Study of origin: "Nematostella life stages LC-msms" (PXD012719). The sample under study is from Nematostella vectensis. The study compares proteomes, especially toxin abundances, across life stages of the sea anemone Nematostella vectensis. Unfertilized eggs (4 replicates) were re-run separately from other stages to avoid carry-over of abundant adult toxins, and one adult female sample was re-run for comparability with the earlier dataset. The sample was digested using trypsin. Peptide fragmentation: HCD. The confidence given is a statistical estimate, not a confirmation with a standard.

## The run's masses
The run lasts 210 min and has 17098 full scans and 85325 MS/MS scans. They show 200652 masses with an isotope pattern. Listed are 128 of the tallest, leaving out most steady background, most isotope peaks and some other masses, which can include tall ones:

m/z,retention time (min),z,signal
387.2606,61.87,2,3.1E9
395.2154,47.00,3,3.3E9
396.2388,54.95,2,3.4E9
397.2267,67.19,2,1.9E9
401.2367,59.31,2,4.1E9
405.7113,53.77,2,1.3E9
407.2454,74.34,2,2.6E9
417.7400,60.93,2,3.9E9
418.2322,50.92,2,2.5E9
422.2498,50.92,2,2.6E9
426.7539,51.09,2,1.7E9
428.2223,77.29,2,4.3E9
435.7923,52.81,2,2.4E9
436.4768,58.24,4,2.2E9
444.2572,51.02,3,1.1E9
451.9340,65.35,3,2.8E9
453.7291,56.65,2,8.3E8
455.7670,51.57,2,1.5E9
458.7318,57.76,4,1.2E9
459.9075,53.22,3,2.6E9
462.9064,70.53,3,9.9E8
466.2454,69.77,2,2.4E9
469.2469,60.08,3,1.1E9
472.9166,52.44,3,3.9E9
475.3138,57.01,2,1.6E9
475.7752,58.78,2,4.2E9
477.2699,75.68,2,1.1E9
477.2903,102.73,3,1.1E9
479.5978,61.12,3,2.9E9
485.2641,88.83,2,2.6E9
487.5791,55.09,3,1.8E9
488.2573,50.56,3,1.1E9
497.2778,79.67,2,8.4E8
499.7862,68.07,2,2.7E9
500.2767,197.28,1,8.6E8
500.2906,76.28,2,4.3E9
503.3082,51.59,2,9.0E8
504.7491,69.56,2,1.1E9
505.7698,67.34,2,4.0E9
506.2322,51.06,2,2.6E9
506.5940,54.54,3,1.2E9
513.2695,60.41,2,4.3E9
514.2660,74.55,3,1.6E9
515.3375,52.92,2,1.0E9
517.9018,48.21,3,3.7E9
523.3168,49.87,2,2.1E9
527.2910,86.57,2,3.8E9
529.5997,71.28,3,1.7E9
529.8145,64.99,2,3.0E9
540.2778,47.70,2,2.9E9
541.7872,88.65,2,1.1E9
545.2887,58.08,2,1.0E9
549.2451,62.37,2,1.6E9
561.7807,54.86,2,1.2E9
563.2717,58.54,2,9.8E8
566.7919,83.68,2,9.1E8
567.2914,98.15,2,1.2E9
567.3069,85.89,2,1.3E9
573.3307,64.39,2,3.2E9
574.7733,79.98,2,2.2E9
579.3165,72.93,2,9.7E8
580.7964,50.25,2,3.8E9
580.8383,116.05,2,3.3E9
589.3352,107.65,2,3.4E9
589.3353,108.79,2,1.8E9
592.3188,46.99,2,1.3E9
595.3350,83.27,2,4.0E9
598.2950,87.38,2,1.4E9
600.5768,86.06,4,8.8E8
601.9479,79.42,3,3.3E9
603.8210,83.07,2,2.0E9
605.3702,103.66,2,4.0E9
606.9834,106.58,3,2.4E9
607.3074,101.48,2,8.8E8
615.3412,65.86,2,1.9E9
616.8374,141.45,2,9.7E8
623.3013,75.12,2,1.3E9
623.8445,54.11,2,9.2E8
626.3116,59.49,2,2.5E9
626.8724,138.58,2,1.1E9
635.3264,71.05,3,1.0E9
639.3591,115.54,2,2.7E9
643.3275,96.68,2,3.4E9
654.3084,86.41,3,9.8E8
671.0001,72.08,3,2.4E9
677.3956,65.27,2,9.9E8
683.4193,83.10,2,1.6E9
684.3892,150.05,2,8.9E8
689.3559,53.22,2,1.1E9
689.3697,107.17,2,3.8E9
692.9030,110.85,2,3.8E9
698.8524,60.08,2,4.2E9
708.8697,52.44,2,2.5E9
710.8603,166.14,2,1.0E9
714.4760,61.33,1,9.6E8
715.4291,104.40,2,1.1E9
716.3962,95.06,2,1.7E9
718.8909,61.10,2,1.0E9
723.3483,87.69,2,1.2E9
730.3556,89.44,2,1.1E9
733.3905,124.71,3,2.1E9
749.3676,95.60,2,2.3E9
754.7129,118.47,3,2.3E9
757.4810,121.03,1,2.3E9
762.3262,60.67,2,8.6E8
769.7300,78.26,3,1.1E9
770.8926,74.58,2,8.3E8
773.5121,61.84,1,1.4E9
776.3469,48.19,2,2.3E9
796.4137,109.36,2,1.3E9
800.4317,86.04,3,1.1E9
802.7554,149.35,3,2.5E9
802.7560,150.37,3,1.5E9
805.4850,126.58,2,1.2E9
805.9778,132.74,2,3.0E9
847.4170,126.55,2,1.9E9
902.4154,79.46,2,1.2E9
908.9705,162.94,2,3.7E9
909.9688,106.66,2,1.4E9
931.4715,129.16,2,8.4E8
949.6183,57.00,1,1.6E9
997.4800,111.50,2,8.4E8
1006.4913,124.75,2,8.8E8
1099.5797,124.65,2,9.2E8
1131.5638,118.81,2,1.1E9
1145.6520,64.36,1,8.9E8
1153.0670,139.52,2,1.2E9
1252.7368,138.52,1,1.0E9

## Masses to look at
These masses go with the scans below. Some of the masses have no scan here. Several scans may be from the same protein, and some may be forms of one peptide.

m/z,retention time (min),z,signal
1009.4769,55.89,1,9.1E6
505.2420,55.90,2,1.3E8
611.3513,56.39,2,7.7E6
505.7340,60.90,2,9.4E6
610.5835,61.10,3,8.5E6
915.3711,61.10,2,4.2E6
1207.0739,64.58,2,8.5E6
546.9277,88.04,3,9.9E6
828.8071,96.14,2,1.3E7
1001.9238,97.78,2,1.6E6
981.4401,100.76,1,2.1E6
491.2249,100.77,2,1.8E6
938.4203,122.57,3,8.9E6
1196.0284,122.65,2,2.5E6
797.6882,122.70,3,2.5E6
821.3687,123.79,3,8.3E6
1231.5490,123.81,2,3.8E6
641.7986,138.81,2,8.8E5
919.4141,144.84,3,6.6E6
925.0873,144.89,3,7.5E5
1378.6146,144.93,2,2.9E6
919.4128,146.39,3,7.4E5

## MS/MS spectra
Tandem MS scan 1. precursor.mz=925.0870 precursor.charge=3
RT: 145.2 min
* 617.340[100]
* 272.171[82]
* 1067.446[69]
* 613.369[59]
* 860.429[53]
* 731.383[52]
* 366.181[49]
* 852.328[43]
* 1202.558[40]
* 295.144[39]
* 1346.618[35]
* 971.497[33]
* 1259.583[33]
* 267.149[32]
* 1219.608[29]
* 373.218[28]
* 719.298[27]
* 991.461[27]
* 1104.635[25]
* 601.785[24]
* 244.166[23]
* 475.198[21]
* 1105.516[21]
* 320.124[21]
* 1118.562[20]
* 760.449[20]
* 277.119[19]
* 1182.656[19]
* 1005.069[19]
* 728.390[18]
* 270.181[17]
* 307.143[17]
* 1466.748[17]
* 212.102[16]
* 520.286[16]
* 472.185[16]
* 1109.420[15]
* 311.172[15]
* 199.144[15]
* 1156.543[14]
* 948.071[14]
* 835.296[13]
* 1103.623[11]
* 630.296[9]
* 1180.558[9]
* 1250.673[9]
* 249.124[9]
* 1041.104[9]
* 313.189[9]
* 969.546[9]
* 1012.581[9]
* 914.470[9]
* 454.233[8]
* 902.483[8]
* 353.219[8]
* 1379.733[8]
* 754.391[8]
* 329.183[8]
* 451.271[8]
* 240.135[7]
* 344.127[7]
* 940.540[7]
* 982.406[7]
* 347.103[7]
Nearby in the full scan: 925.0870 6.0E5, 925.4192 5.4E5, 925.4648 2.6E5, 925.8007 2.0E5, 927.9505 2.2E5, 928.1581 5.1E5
What each peak is: 267.149 -> a2, 272.171 -> y2, 295.144 -> b2, 313.189 -> int(AIQ), 347.103 -> int(GEC[+57.0215]), 366.181 -> b3, 373.218 -> y3, 472.185 -> int(MENP), 520.286 -> y4, 617.340 -> y5, 731.383 -> y6, 754.391 -> b6, 860.429 -> y7, 991.461 -> y8, 1105.516 -> y9
Possible peptides:
1. FFAIQFFGEC[+57.0215]YSGP[+15.9949]NMENPFTPR as its M+1 isotope, probability 0.75
2. FFAIQFFGEC[+57.0215]YSGPNM[+15.9949]ENPFTPR as its M+1 isotope, probability 0.15
The doubt is over which residue is modified.
Protein: Lysozyme (NEMVEDRAFT_v1g242983, A7S5E7)

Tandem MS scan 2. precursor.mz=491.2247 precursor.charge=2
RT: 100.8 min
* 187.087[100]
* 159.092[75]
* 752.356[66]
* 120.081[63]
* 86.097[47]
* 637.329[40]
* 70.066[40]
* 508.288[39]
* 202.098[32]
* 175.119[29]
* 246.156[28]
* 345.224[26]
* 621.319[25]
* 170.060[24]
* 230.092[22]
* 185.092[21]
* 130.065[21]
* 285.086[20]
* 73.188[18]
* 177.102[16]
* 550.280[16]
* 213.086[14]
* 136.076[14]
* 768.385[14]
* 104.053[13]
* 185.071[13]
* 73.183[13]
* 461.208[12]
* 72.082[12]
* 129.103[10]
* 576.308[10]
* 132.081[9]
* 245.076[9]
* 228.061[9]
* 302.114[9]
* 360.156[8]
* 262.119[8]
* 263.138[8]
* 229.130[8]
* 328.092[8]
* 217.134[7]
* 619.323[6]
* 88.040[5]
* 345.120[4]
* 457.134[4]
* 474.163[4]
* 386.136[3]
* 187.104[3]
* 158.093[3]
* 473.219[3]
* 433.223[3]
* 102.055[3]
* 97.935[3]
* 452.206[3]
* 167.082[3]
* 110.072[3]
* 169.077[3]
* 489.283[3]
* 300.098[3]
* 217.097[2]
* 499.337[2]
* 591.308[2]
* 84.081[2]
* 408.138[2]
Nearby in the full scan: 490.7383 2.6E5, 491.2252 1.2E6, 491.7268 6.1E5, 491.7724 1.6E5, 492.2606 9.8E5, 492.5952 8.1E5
What each peak is: 72.082 -> Imm-V, 88.040 -> Imm-D, 102.055 -> Imm-E, 136.076 -> Imm-Y, 158.093 -> y1-NH3, 159.092 -> Imm-W, 175.119 -> y1, 202.098 -> a1, 229.130 -> y2-NH3, 230.092 -> b1, 246.156 -> y2, 345.120 -> b2, 345.224 -> y3, 408.138 -> int(DEY), 474.163 -> b3, 508.288 -> y4, 619.323 -> y5-H2O, 637.329 -> y5, 752.356 -> y6
Possible peptides:
1. [+43.0058]-WDEYVAR, probability 0.85
Protein: Lysozyme (NEMVEDRAFT_v1g242983, A7S5E7)

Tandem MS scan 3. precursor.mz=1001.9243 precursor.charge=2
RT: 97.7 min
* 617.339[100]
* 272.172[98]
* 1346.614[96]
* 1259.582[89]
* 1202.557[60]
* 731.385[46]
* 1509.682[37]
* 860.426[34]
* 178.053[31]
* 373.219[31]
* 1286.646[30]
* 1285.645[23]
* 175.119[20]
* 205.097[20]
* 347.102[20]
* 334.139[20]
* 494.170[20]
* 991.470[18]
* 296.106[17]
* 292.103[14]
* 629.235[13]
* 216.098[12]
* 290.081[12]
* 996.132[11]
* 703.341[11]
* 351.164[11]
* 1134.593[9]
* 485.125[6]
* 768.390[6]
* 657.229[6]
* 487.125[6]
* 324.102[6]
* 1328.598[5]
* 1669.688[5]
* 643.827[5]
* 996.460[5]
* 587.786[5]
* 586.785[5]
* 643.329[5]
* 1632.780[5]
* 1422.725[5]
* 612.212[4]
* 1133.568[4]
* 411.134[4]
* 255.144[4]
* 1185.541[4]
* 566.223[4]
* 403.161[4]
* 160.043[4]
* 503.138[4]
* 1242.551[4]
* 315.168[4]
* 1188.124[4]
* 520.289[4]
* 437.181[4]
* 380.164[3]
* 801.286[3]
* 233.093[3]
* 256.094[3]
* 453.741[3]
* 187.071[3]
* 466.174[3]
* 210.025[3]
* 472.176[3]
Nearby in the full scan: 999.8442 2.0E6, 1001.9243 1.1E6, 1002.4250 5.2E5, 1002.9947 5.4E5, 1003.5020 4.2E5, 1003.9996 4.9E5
What each peak is: 175.119 -> y1, 187.071 -> int(GE), 205.097 -> b2, 255.144 -> y2-NH3, 272.172 -> y2, 290.081 -> int(EC[+57.0215]), 296.106 -> int(C[+57.0215]Y-CO), 324.102 -> int(C[+57.0215]Y), 334.139 -> b3, 347.102 -> int(GEC[+57.0215]), 373.219 -> y3, 411.134 -> int(C[+57.0215]YS), 466.174 -> a4, 494.170 -> b4, 520.289 -> y4, 617.339 -> y5, 629.235 -> a5, 657.229 -> b5, 731.385 -> y6, 801.286 -> b7, 860.426 -> y7, 991.470 -> y8, 1185.541 -> y10-NH3, 1202.557 -> y10, 1242.551 -> y11-NH3, 1259.582 -> y11, 1328.598 -> y12-H2O, 1346.614 -> y12, 1509.682 -> y13
Possible peptides:
1. FGEC[+57.0215]YSGPNMENPFTPR, probability 0.99
Protein: Lysozyme (NEMVEDRAFT_v1g242983, A7S5E7)

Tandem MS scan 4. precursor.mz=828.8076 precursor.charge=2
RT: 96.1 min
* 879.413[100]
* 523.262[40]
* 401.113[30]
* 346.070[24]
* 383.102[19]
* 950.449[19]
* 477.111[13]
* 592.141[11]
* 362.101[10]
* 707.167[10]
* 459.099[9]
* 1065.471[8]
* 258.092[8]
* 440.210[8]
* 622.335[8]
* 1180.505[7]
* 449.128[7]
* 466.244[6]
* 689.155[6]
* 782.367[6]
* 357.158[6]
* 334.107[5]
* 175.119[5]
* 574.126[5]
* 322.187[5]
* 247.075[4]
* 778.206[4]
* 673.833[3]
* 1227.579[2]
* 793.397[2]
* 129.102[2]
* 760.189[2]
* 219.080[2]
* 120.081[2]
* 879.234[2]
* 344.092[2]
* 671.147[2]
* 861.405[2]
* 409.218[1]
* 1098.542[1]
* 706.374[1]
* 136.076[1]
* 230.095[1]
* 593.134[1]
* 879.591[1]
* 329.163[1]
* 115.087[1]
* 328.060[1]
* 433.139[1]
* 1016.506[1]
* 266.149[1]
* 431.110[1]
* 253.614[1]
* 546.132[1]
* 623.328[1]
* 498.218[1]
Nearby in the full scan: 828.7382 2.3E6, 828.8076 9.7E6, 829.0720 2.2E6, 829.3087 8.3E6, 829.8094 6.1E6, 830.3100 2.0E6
What each peak is: 120.081 -> Imm-F, 175.119 -> y1, 219.080 -> int(SM), 230.095 -> int(PC[+57.0215]-CO), 247.075 -> int(MD), 258.092 -> int(PC[+57.0215]), 322.187 -> y2, 328.060 -> b3-H2O, 334.107 -> int(DSM), 346.070 -> b3, 357.158 -> int(PC[+57.0215]V), 362.101 -> int(MDD), 409.218 -> y3, 433.139 -> int(MDDA), 440.210 -> y8^2+, 459.099 -> b4-H2O, 466.244 -> y4, 477.111 -> b4, 523.262 -> y5, 574.126 -> b5-H2O, 592.141 -> b5, 622.335 -> y6, 689.155 -> b6-H2O, 707.167 -> b6, 760.189 -> b7-H2O, 778.206 -> b7, 782.367 -> y7, 861.405 -> y8-H2O, 879.413 -> y8, 950.449 -> y9, 1065.471 -> y10, 1180.505 -> y11
Possible peptides:
1. C[+39.9949]DSMDDAPC[+57.0215]VGGSFR, probability 0.70
Protein: Lysozyme (NEMVEDRAFT_v1g242983, A7S5E7), if the peptide is right

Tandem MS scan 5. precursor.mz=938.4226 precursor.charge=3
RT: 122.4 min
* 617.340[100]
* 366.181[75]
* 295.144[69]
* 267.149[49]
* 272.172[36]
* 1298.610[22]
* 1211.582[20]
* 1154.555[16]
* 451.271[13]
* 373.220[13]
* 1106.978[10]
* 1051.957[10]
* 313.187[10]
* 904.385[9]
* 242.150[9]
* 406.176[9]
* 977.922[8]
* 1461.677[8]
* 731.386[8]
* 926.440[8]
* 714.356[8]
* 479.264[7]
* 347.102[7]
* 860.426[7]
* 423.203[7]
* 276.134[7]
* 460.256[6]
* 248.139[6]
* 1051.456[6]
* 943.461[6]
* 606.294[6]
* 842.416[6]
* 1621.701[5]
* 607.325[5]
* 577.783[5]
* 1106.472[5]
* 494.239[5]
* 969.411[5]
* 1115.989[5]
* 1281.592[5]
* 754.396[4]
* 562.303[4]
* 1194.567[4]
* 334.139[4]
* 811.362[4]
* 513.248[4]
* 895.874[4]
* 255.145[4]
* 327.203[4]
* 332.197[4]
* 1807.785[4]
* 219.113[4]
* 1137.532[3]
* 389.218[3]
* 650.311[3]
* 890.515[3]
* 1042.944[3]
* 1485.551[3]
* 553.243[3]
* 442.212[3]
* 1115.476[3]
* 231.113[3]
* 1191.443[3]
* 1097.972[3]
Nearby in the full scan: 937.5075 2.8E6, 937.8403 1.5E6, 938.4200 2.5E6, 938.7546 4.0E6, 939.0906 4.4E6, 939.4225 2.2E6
What each peak is: no assignments
Possible peptides: none found

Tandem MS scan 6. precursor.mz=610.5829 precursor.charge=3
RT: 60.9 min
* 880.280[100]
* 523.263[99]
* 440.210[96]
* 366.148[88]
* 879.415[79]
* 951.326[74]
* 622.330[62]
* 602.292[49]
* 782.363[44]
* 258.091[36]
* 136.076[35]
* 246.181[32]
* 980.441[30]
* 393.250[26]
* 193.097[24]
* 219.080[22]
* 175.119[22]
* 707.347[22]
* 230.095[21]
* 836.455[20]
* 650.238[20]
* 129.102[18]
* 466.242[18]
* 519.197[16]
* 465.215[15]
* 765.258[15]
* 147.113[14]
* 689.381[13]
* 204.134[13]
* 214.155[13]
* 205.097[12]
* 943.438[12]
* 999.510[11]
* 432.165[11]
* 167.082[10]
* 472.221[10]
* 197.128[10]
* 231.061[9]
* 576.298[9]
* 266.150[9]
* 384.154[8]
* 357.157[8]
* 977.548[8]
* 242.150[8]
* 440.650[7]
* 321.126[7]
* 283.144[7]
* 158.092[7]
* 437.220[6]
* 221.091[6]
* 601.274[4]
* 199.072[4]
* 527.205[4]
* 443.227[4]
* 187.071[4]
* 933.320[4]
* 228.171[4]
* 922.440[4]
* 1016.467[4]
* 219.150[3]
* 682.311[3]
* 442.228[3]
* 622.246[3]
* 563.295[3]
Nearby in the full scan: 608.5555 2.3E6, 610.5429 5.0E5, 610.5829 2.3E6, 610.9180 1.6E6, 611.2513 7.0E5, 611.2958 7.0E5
What each peak is: 158.092 -> y1-NH3, 175.119 -> y1, 187.071 -> int(DA), 219.080 -> int(SM), 230.095 -> int(PC[+57.0215]-CO), 231.061 -> int(DD), 258.091 -> int(PC[+57.0215]), 357.157 -> int(PC[+57.0215]V), 432.165 -> b3, 440.210 -> y8^2+, 440.650 -> b7^2+, 466.242 -> y4, 519.197 -> b4, 523.263 -> y5, 622.246 -> a5, 622.330 -> y6, 650.238 -> b5, 765.258 -> b6, 782.363 -> y7, 879.415 -> y8, 933.320 -> b8-H2O, 951.326 -> b8
Possible peptides:
1. RC[+57.0215]DSMDDAPC[+57.0215]VGGSFR, probability 0.99
Protein: Lysozyme (NEMVEDRAFT_v1g242983, A7S5E7)

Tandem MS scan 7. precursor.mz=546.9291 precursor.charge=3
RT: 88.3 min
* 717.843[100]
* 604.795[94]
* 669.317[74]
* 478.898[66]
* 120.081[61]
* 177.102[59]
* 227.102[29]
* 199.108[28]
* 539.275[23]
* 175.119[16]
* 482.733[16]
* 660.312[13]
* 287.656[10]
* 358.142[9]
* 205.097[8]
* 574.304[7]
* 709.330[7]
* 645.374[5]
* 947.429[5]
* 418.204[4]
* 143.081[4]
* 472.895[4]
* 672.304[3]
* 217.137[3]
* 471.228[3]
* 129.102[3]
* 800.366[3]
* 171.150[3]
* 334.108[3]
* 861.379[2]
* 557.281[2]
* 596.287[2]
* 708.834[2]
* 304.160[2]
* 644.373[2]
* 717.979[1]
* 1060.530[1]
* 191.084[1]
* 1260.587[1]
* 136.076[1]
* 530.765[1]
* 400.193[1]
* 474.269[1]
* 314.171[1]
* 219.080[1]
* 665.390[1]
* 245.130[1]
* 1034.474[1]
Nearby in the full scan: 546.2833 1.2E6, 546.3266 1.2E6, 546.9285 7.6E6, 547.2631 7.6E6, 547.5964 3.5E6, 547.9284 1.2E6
What each peak is: 120.081 -> Imm-F, 175.119 -> y1, 177.102 -> a2, 199.108 -> int(PE-CO), 205.097 -> b2, 227.102 -> int(PE), 245.130 -> int(FP), 287.656 -> y4^2+, 304.160 -> y2, 358.142 -> int(PEM), 400.193 -> y3-H2O, 418.204 -> y3, 471.228 -> int(PEML), 478.898 -> y11^3+, 482.733 -> y7^2+, 530.765 -> y8-NH3^2+, 539.275 -> y8^2+, 557.281 -> y4-NH3, 574.304 -> y4, 596.287 -> y9-NH3^2+, 604.795 -> y9^2+, 660.312 -> y10-H2O^2+, 669.317 -> y10^2+, 672.304 -> y5-NH3, 708.834 -> y11-H2O^2+, 709.330 -> y11-NH3^2+, 717.843 -> y11^2+, 800.366 -> y6-NH3, 947.429 -> y7-NH3
Possible peptides:
1. GFPEMLFQDRNER, probability 0.99
Protein: Lysozyme (NEMVEDRAFT_v1g242983, A7S5E7)

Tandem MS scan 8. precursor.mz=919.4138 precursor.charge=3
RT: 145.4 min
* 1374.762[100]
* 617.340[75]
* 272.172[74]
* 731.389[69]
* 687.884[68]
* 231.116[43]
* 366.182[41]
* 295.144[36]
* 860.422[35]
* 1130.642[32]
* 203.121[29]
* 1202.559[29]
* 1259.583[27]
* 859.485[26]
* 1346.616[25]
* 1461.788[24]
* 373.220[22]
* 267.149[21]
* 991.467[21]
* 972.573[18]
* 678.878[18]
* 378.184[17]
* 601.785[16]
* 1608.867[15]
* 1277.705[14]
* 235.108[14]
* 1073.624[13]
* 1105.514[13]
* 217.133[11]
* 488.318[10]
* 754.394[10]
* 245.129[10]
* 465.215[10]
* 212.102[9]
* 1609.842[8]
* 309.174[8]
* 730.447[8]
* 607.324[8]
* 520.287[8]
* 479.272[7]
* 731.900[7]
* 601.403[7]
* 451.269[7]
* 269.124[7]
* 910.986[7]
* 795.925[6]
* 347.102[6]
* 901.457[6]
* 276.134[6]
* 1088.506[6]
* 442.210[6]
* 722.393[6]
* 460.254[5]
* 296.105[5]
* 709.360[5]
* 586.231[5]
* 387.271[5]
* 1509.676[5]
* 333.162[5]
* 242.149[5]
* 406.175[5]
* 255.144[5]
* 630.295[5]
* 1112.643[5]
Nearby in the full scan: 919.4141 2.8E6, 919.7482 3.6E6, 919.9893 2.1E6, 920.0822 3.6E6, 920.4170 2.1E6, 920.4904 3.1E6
Relative to scan 3, this peptide measures about 753.39 Da heavier. Shared peaks include that scan's y5, y6, y7, y8, y10, y11, y12 and y13.
What each peak is: 212.102 -> int(PN), 217.133 -> int(PF-CO), 242.149 -> int(IQ), 245.129 -> int(PF), 255.144 -> y2-NH3, 267.149 -> a2, 269.124 -> int(GPN), 272.172 -> y2, 276.134 -> int(QF), 295.144 -> b2, 309.174 -> y5^2+, 347.102 -> int(GEC[+57.0215]), 366.182 -> b3, 373.220 -> y3, 460.254 -> int(FAIQ), 520.287 -> y4, 586.231 -> int(PNMEN), 601.785 -> y10^2+, 607.324 -> b5, 617.340 -> y5, 630.295 -> y11^2+, 731.389 -> y6, 754.394 -> b6, 860.422 -> y7, 901.457 -> b7, 991.467 -> y8, 1105.514 -> y9, 1202.559 -> y10, 1259.583 -> y11, 1346.616 -> y12, 1509.676 -> y13
Possible peptides:
1. FFAIQFFGEC[+57.0215]YSGPNMENPFTPR, probability 0.99
Protein: Lysozyme (NEMVEDRAFT_v1g242983, A7S5E7)

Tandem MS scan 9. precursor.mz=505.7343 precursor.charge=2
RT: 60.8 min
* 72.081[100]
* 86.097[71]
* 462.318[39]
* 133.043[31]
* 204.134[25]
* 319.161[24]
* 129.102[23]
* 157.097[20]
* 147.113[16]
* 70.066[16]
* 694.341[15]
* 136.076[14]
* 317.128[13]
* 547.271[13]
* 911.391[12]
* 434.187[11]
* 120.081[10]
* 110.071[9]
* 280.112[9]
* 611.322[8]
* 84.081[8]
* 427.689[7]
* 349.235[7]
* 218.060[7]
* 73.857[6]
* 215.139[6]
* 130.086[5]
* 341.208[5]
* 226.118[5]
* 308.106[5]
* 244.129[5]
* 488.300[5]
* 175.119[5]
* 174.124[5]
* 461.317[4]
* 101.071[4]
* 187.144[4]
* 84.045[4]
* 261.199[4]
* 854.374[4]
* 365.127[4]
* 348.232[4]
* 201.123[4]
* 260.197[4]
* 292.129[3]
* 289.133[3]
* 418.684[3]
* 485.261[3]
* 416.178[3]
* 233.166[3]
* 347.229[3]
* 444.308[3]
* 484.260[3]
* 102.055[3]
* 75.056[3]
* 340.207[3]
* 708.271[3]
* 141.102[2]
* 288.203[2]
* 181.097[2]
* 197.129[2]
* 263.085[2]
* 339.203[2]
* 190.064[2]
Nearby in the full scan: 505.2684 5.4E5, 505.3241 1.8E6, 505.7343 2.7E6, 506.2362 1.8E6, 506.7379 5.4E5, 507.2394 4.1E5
What each peak is: 72.081 -> Imm-V, 84.081 -> Imm-K-NH3, 86.097 -> Imm-L/I, 120.081 -> Imm-F, 129.102 -> a2, 130.086 -> y1-NH3, 133.043 -> Imm-C(cam), 147.113 -> y1, 157.097 -> b2, 190.064 -> int(GC[+57.0215]-CO), 204.134 -> y2, 218.060 -> int(GC[+57.0215]), 280.112 -> int(C[+57.0215]F-CO), 289.133 -> a3, 308.106 -> int(C[+57.0215]F), 317.128 -> b3, 319.161 -> y3, 365.127 -> int(GC[+57.0215]F), 416.178 -> y4-H2O, 418.684 -> y7-H2O^2+, 427.689 -> y7^2+, 434.187 -> y4, 547.271 -> y5, 694.341 -> y6, 854.374 -> y7, 911.391 -> y8
Possible peptides:
1. VGC[+57.0215]FLDN[+0.9840]GK, probability 0.99
Protein: Lysozyme (NEMVEDRAFT_v1g242983, A7S5E7)

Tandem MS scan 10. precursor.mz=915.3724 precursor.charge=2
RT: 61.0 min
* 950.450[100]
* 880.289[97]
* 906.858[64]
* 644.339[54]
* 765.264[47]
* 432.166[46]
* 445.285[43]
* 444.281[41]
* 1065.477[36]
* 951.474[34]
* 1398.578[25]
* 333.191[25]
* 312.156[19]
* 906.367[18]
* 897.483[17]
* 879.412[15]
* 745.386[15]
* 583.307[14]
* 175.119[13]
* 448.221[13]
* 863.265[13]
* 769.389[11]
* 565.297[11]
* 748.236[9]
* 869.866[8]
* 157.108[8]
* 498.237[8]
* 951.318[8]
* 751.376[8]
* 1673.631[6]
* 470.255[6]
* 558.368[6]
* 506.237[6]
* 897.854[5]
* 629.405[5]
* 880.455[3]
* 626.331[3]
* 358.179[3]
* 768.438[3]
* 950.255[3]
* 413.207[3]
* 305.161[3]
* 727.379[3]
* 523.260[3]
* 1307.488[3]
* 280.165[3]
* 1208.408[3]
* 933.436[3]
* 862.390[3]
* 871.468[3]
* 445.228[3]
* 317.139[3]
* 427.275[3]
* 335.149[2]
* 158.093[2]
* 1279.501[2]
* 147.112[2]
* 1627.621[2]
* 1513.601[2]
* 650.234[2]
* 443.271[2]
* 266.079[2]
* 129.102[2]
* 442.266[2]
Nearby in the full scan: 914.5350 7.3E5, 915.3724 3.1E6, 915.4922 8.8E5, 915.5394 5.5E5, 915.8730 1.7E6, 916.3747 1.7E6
The same neutral mass as scan 6, at another charge and at about the same time. Shared peaks include scan 6's b3, b5, b6, b8, y1, y5 and y8.
What each peak is: 157.108 -> y1-H2O, 158.093 -> y1-NH3, 175.119 -> y1, 305.161 -> y2-NH3, 317.139 -> b2, 432.166 -> b3, 506.237 -> y5-NH3, 523.260 -> y5, 650.234 -> b5, 748.236 -> b6-NH3, 765.264 -> b6, 862.390 -> y8-NH3, 863.265 -> b7-NH3, 879.412 -> y8, 880.289 -> b7, 906.367 -> precursor-H2O^2+, 906.858 -> precursor-NH3^2+, 950.450 -> y9, 951.318 -> b8, 1065.477 -> y10, 1208.408 -> b10, 1307.488 -> b11, 1398.578 -> y13, 1513.601 -> y14, 1673.631 -> y15
Possible peptides:
1. RC[+57.0215]DSMDDAPC[+57.0215]VGGSFR, probability 0.99
Protein: Lysozyme (NEMVEDRAFT_v1g242983, A7S5E7)

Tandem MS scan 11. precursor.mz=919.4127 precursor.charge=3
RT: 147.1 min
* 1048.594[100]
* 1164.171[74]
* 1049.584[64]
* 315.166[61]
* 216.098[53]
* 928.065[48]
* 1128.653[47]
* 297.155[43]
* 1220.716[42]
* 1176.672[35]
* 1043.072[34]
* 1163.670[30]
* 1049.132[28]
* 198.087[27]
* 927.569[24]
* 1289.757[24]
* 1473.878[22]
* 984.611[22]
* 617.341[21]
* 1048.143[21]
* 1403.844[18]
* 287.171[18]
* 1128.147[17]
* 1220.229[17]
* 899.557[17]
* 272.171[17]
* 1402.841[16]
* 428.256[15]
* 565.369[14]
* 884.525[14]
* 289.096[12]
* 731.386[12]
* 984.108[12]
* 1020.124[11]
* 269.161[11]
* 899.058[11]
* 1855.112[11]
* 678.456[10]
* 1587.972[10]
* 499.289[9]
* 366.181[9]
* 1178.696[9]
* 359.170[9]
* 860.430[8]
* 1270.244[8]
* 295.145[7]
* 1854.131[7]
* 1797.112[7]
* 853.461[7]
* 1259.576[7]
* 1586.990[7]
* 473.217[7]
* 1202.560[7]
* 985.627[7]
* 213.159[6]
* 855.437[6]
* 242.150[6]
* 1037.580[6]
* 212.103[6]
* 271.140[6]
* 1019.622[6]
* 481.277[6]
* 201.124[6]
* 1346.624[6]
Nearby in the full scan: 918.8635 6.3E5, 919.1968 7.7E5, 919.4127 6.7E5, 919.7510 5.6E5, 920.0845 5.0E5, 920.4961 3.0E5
The same precursor as scan 8, but 2 min later. Shared peaks include scan 8's b3, y2, y5, y6, y7, y10, y11 and y12.
What each peak is: 272.171 -> y2, 295.145 -> b2, 366.181 -> b3, 617.341 -> y5, 731.386 -> y6, 860.430 -> y7, 1202.560 -> y10, 1259.576 -> y11, 1346.624 -> y12
Possible peptides:
1. FFAIQFFGEC[+57.0215]YSGPNMENPFTPR, probability 0.90
Protein: Lysozyme (NEMVEDRAFT_v1g242983, A7S5E7)

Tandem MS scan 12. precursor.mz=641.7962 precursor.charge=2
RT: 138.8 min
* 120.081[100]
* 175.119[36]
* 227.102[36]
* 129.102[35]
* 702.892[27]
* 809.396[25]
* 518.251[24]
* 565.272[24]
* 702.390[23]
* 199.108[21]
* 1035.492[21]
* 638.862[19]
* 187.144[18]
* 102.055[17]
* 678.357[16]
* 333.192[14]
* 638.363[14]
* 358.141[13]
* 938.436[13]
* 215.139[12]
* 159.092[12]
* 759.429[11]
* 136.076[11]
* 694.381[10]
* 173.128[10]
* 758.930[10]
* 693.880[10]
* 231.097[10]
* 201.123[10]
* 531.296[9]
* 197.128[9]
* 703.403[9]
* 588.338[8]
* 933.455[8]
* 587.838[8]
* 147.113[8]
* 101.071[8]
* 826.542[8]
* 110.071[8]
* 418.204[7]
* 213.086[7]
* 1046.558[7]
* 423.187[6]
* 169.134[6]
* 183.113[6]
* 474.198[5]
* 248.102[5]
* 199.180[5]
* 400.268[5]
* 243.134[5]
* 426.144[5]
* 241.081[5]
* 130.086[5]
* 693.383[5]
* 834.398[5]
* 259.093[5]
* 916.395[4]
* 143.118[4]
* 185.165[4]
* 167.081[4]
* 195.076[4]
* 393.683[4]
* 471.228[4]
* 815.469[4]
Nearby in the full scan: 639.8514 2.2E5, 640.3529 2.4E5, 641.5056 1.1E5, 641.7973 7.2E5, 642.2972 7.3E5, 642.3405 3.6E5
What each peak is: 101.071 -> Imm-Q, 102.055 -> Imm-E, 120.081 -> Imm-F, 175.119 -> y1, 248.102 -> b2, 358.141 -> int(PEM), 418.204 -> y3, 471.228 -> int(PEML), 474.198 -> b4, 518.251 -> y8^2+, 565.272 -> y4, 678.357 -> y5, 809.396 -> y6, 938.436 -> y7, 1035.492 -> y8
Possible peptides:
1. [+43.0058]-GFPEMLFQDR, probability 0.85
Protein: Lysozyme (NEMVEDRAFT_v1g242983, A7S5E7)

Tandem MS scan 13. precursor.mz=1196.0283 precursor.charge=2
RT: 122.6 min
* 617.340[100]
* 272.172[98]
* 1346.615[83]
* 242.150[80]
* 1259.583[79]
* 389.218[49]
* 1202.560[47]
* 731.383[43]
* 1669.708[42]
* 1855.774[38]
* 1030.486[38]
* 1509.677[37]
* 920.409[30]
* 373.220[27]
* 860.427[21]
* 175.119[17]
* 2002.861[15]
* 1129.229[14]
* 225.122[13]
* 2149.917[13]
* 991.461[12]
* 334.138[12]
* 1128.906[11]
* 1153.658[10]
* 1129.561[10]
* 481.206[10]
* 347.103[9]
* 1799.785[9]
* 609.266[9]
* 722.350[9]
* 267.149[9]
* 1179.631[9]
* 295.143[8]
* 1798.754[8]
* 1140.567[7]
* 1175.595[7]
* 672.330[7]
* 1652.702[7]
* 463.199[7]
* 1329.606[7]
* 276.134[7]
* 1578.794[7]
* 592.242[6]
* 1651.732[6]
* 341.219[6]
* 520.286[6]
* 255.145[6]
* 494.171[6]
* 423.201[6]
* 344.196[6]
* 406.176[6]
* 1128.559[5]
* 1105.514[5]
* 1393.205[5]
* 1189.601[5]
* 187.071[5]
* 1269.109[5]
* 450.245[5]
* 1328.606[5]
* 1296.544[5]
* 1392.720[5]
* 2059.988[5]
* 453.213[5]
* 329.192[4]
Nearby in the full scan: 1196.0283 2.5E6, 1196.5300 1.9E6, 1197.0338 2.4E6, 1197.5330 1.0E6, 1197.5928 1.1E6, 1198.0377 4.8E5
Against scan 11, this peptide measures about 365.17 Da lighter. The peaks in common include scan 11's y2, y5, y6, y7, y10, y11 and y12.
What each peak is: 175.119 -> y1, 187.071 -> int(GE), 225.122 -> b2-NH3, 242.150 -> b2, 255.145 -> y2-NH3, 267.149 -> int(FF-CO), 272.172 -> y2, 276.134 -> int(QF), 295.143 -> int(FF), 334.138 -> int(FGE), 347.103 -> int(GEC[+57.0215]), 373.220 -> y3, 389.218 -> b3, 423.201 -> int(QFF), 481.206 -> int(FFGE), 494.171 -> int(FGEC[+57.0215]), 520.286 -> y4, 617.340 -> y5, 722.350 -> b6, 731.383 -> y6, 860.427 -> y7, 991.461 -> y8, 1105.514 -> y9, 1202.560 -> y10, 1259.583 -> y11, 1328.606 -> y12-H2O, 1329.606 -> y12-H2O iso1, 1346.615 -> y12, 1509.677 -> y13, 1669.708 -> y14, 1798.754 -> y15, 1855.774 -> y16, 2149.917 -> y18
Possible peptides:
1. IQFFGEC[+57.0215]YSGPNMENPFTPR, probability 0.99
Protein: Lysozyme (NEMVEDRAFT_v1g242983, A7S5E7)

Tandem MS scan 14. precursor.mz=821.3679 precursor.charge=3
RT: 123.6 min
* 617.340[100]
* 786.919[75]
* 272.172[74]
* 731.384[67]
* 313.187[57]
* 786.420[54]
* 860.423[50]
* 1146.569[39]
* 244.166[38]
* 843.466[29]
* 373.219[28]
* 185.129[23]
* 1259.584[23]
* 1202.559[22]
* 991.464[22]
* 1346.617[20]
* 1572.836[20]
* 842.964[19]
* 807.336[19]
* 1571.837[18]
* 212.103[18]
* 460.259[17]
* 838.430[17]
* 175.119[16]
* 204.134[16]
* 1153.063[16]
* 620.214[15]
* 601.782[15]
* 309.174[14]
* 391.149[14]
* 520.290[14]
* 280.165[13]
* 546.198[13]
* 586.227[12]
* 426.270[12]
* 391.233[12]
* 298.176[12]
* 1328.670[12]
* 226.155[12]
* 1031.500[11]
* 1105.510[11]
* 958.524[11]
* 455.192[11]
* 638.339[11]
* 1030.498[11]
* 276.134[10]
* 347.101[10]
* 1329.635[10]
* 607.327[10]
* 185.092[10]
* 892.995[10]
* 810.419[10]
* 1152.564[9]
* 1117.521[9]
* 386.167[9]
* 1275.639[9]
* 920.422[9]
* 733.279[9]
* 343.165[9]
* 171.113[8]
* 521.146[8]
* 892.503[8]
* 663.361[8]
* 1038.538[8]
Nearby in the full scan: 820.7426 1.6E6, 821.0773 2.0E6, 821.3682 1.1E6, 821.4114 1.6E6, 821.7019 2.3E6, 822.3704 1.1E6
Compared with scan 13, this peptide measures about 71.04 Da heavier. Recurring here: that scan's y5, y6, y7, y8, y9, y10, y11 and y12. Moved by the same mass: scan 13's b2 to 313.187 (b3 here), b3 to 460.259 (b4 here).
What each peak is: 175.119 -> y1, 185.129 -> b2, 212.103 -> int(PN), 272.172 -> y2, 276.134 -> int(QF), 309.174 -> y5^2+, 313.187 -> b3, 347.101 -> int(GEC[+57.0215]), 373.219 -> y3, 460.259 -> b4, 520.290 -> y4, 586.227 -> int(PNMEN), 601.782 -> y10^2+, 607.327 -> b5, 617.340 -> y5, 731.384 -> y6, 860.423 -> y7, 991.464 -> y8, 1105.510 -> y9, 1202.559 -> y10, 1259.584 -> y11, 1346.617 -> y12
Possible peptides:
1. AIQFFGEC[+57.0215]YSGPNMENPFTPR, probability 0.99
Protein: Lysozyme (NEMVEDRAFT_v1g242983, A7S5E7)

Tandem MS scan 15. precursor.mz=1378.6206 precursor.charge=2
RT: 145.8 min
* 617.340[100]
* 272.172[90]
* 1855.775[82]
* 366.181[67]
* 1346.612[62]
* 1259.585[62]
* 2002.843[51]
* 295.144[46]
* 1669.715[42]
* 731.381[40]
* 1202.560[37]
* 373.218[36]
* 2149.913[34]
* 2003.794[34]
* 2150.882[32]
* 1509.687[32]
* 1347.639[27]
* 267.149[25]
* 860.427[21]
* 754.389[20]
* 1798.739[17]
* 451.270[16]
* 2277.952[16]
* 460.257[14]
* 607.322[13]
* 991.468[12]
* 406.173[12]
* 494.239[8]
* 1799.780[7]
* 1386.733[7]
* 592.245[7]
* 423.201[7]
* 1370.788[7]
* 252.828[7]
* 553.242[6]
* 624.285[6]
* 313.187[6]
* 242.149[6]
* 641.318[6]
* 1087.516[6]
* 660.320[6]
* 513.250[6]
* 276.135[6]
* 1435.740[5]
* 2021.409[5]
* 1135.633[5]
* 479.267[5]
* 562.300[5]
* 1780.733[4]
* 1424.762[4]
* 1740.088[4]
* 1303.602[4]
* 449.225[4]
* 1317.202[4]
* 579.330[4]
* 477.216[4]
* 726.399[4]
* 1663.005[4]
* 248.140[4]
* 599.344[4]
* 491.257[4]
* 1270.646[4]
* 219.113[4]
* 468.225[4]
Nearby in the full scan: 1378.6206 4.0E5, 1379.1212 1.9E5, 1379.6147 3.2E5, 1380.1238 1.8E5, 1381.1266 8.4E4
The same neutral mass as scan 8, in a different charge state and at about the same time. Shared peaks include scan 8's y5, y6, y7, y8, y10, y11, y12 and y13.
What each peak is: 219.113 -> int(FA), 242.149 -> int(IQ), 248.140 -> int(QF-CO), 267.149 -> a2, 272.172 -> y2, 276.135 -> int(QF), 295.144 -> b2, 313.187 -> int(AIQ), 366.181 -> b3, 373.218 -> y3, 423.201 -> int(QFF), 451.270 -> a4, 460.257 -> int(FAIQ), 479.267 -> b4, 579.330 -> a5, 607.322 -> b5, 617.340 -> y5, 726.399 -> a6, 731.381 -> y6, 754.389 -> b6, 860.427 -> y7, 991.468 -> y8, 1087.516 -> b9, 1202.560 -> y10, 1259.585 -> y11, 1346.612 -> y12, 1509.687 -> y13, 1669.715 -> y14, 1780.733 -> y15-H2O, 1798.739 -> y15, 1855.775 -> y16, 2002.843 -> y17, 2149.913 -> y18, 2277.952 -> y19
Possible peptides:
1. FFAIQFFGEC[+57.0215]YSGPNMENPFTPR, probability 0.99
Protein: Lysozyme (NEMVEDRAFT_v1g242983, A7S5E7)

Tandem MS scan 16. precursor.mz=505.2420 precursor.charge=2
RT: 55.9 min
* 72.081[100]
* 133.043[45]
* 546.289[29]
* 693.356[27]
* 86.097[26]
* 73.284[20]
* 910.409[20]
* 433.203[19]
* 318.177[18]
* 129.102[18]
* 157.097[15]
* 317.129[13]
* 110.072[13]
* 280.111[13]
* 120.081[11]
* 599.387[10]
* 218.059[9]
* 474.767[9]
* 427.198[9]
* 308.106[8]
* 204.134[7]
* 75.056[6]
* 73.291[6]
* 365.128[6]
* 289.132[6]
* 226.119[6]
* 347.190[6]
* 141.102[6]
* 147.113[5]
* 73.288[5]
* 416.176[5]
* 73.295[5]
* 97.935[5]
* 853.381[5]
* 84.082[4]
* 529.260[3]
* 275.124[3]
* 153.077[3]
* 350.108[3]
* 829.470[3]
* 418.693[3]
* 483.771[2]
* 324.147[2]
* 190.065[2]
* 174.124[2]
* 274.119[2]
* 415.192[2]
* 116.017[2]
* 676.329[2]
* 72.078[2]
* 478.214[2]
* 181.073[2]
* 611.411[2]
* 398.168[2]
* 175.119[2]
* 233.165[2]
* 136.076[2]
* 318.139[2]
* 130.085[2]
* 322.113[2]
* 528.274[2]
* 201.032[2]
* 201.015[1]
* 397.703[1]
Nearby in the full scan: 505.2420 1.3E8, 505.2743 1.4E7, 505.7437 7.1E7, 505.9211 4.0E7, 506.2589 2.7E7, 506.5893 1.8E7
Against scan 9, this peptide measures about 0.98 Da lighter. The peaks in common include that scan's b2, b3, y1 and y2. Shifted by that mass: scan 9's y3 to 318.177, y4 to 433.203, y5 to 546.289, y6 to 693.356, y7 to 853.381.
What each peak is: 72.081 -> Imm-V, 84.082 -> Imm-K-NH3, 86.097 -> Imm-L/I, 120.081 -> Imm-F, 129.102 -> a2, 130.085 -> y1-NH3, 133.043 -> Imm-C(cam), 147.113 -> y1, 157.097 -> b2, 190.065 -> int(GC[+57.0215]-CO), 204.134 -> y2, 218.059 -> int(GC[+57.0215]), 280.111 -> int(C[+57.0215]F-CO), 289.132 -> a3, 308.106 -> int(C[+57.0215]F), 317.129 -> b3, 318.177 -> y3, 365.128 -> int(GC[+57.0215]F), 415.192 -> y4-H2O, 416.176 -> y4-NH3, 427.198 -> y7^2+, 433.203 -> y4, 478.214 -> int(GC[+57.0215]FL), 528.274 -> y5-H2O, 529.260 -> y5-NH3, 546.289 -> y5, 676.329 -> y6-NH3, 693.356 -> y6, 853.381 -> y7, 910.409 -> y8
Possible peptides:
1. VGC[+57.0215]FLDNGK, probability 0.99
Protein: Lysozyme (NEMVEDRAFT_v1g242983, A7S5E7)

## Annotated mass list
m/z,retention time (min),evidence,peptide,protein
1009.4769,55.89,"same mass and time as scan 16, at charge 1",VGC[+57.0215]FLDNGK,Lysozyme (A7S5E7)
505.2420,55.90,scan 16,VGC[+57.0215]FLDNGK,Lysozyme (A7S5E7)
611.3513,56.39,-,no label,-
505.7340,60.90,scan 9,VGC[+57.0215]FLDN[+0.9840]GK,Lysozyme (A7S5E7)
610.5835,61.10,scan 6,RC[+57.0215]DSMDDAPC[+57.0215]VGGSFR,Lysozyme (A7S5E7)
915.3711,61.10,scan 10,RC[+57.0215]DSMDDAPC[+57.0215]VGGSFR,Lysozyme (A7S5E7)
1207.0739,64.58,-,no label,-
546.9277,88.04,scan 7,GFPEMLFQDRNER,Lysozyme (A7S5E7)
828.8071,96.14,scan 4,C[+39.9949]DSMDDAPC[+57.0215]VGGSFR (uncertain),"Lysozyme (A7S5E7), if the peptide is right"
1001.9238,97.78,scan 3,FGEC[+57.0215]YSGPNMENPFTPR,Lysozyme (A7S5E7)
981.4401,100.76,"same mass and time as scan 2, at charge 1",[+43.0058]-WDEYVAR,Lysozyme (A7S5E7)
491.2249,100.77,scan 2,[+43.0058]-WDEYVAR,Lysozyme (A7S5E7)
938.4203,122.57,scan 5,no label,-
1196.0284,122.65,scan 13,IQFFGEC[+57.0215]YSGPNMENPFTPR,Lysozyme (A7S5E7)
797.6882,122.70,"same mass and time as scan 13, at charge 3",IQFFGEC[+57.0215]YSGPNMENPFTPR,Lysozyme (A7S5E7)
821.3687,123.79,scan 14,AIQFFGEC[+57.0215]YSGPNMENPFTPR,Lysozyme (A7S5E7)
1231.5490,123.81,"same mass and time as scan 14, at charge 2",AIQFFGEC[+57.0215]YSGPNMENPFTPR,Lysozyme (A7S5E7)
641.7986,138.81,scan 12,[+43.0058]-GFPEMLFQDR,Lysozyme (A7S5E7)
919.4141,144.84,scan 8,FFAIQFFGEC[+57.0215]YSGPNMENPFTPR,Lysozyme (A7S5E7)
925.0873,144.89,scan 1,FFAIQFFGEC[+57.0215]YSGP[+15.9949]NMENPFTPR as its M+1 isotope (site uncertain),Lysozyme (A7S5E7)
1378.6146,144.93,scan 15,FFAIQFFGEC[+57.0215]YSGPNMENPFTPR,Lysozyme (A7S5E7)
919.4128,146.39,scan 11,FFAIQFFGEC[+57.0215]YSGPNMENPFTPR,Lysozyme (A7S5E7)

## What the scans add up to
- Scans 1, 2, 3, 6, 7, 8, 9, 10, 11, 12, 13, 14, 15 and 16: 9 peptides of Lysozyme (NEMVEDRAFT_v1g242983, A7S5E7). These scans cover residues 54-62, 65-77, 91-97, 113-135 and 148-163 of its 187 residues. Scan 4 may belong here too.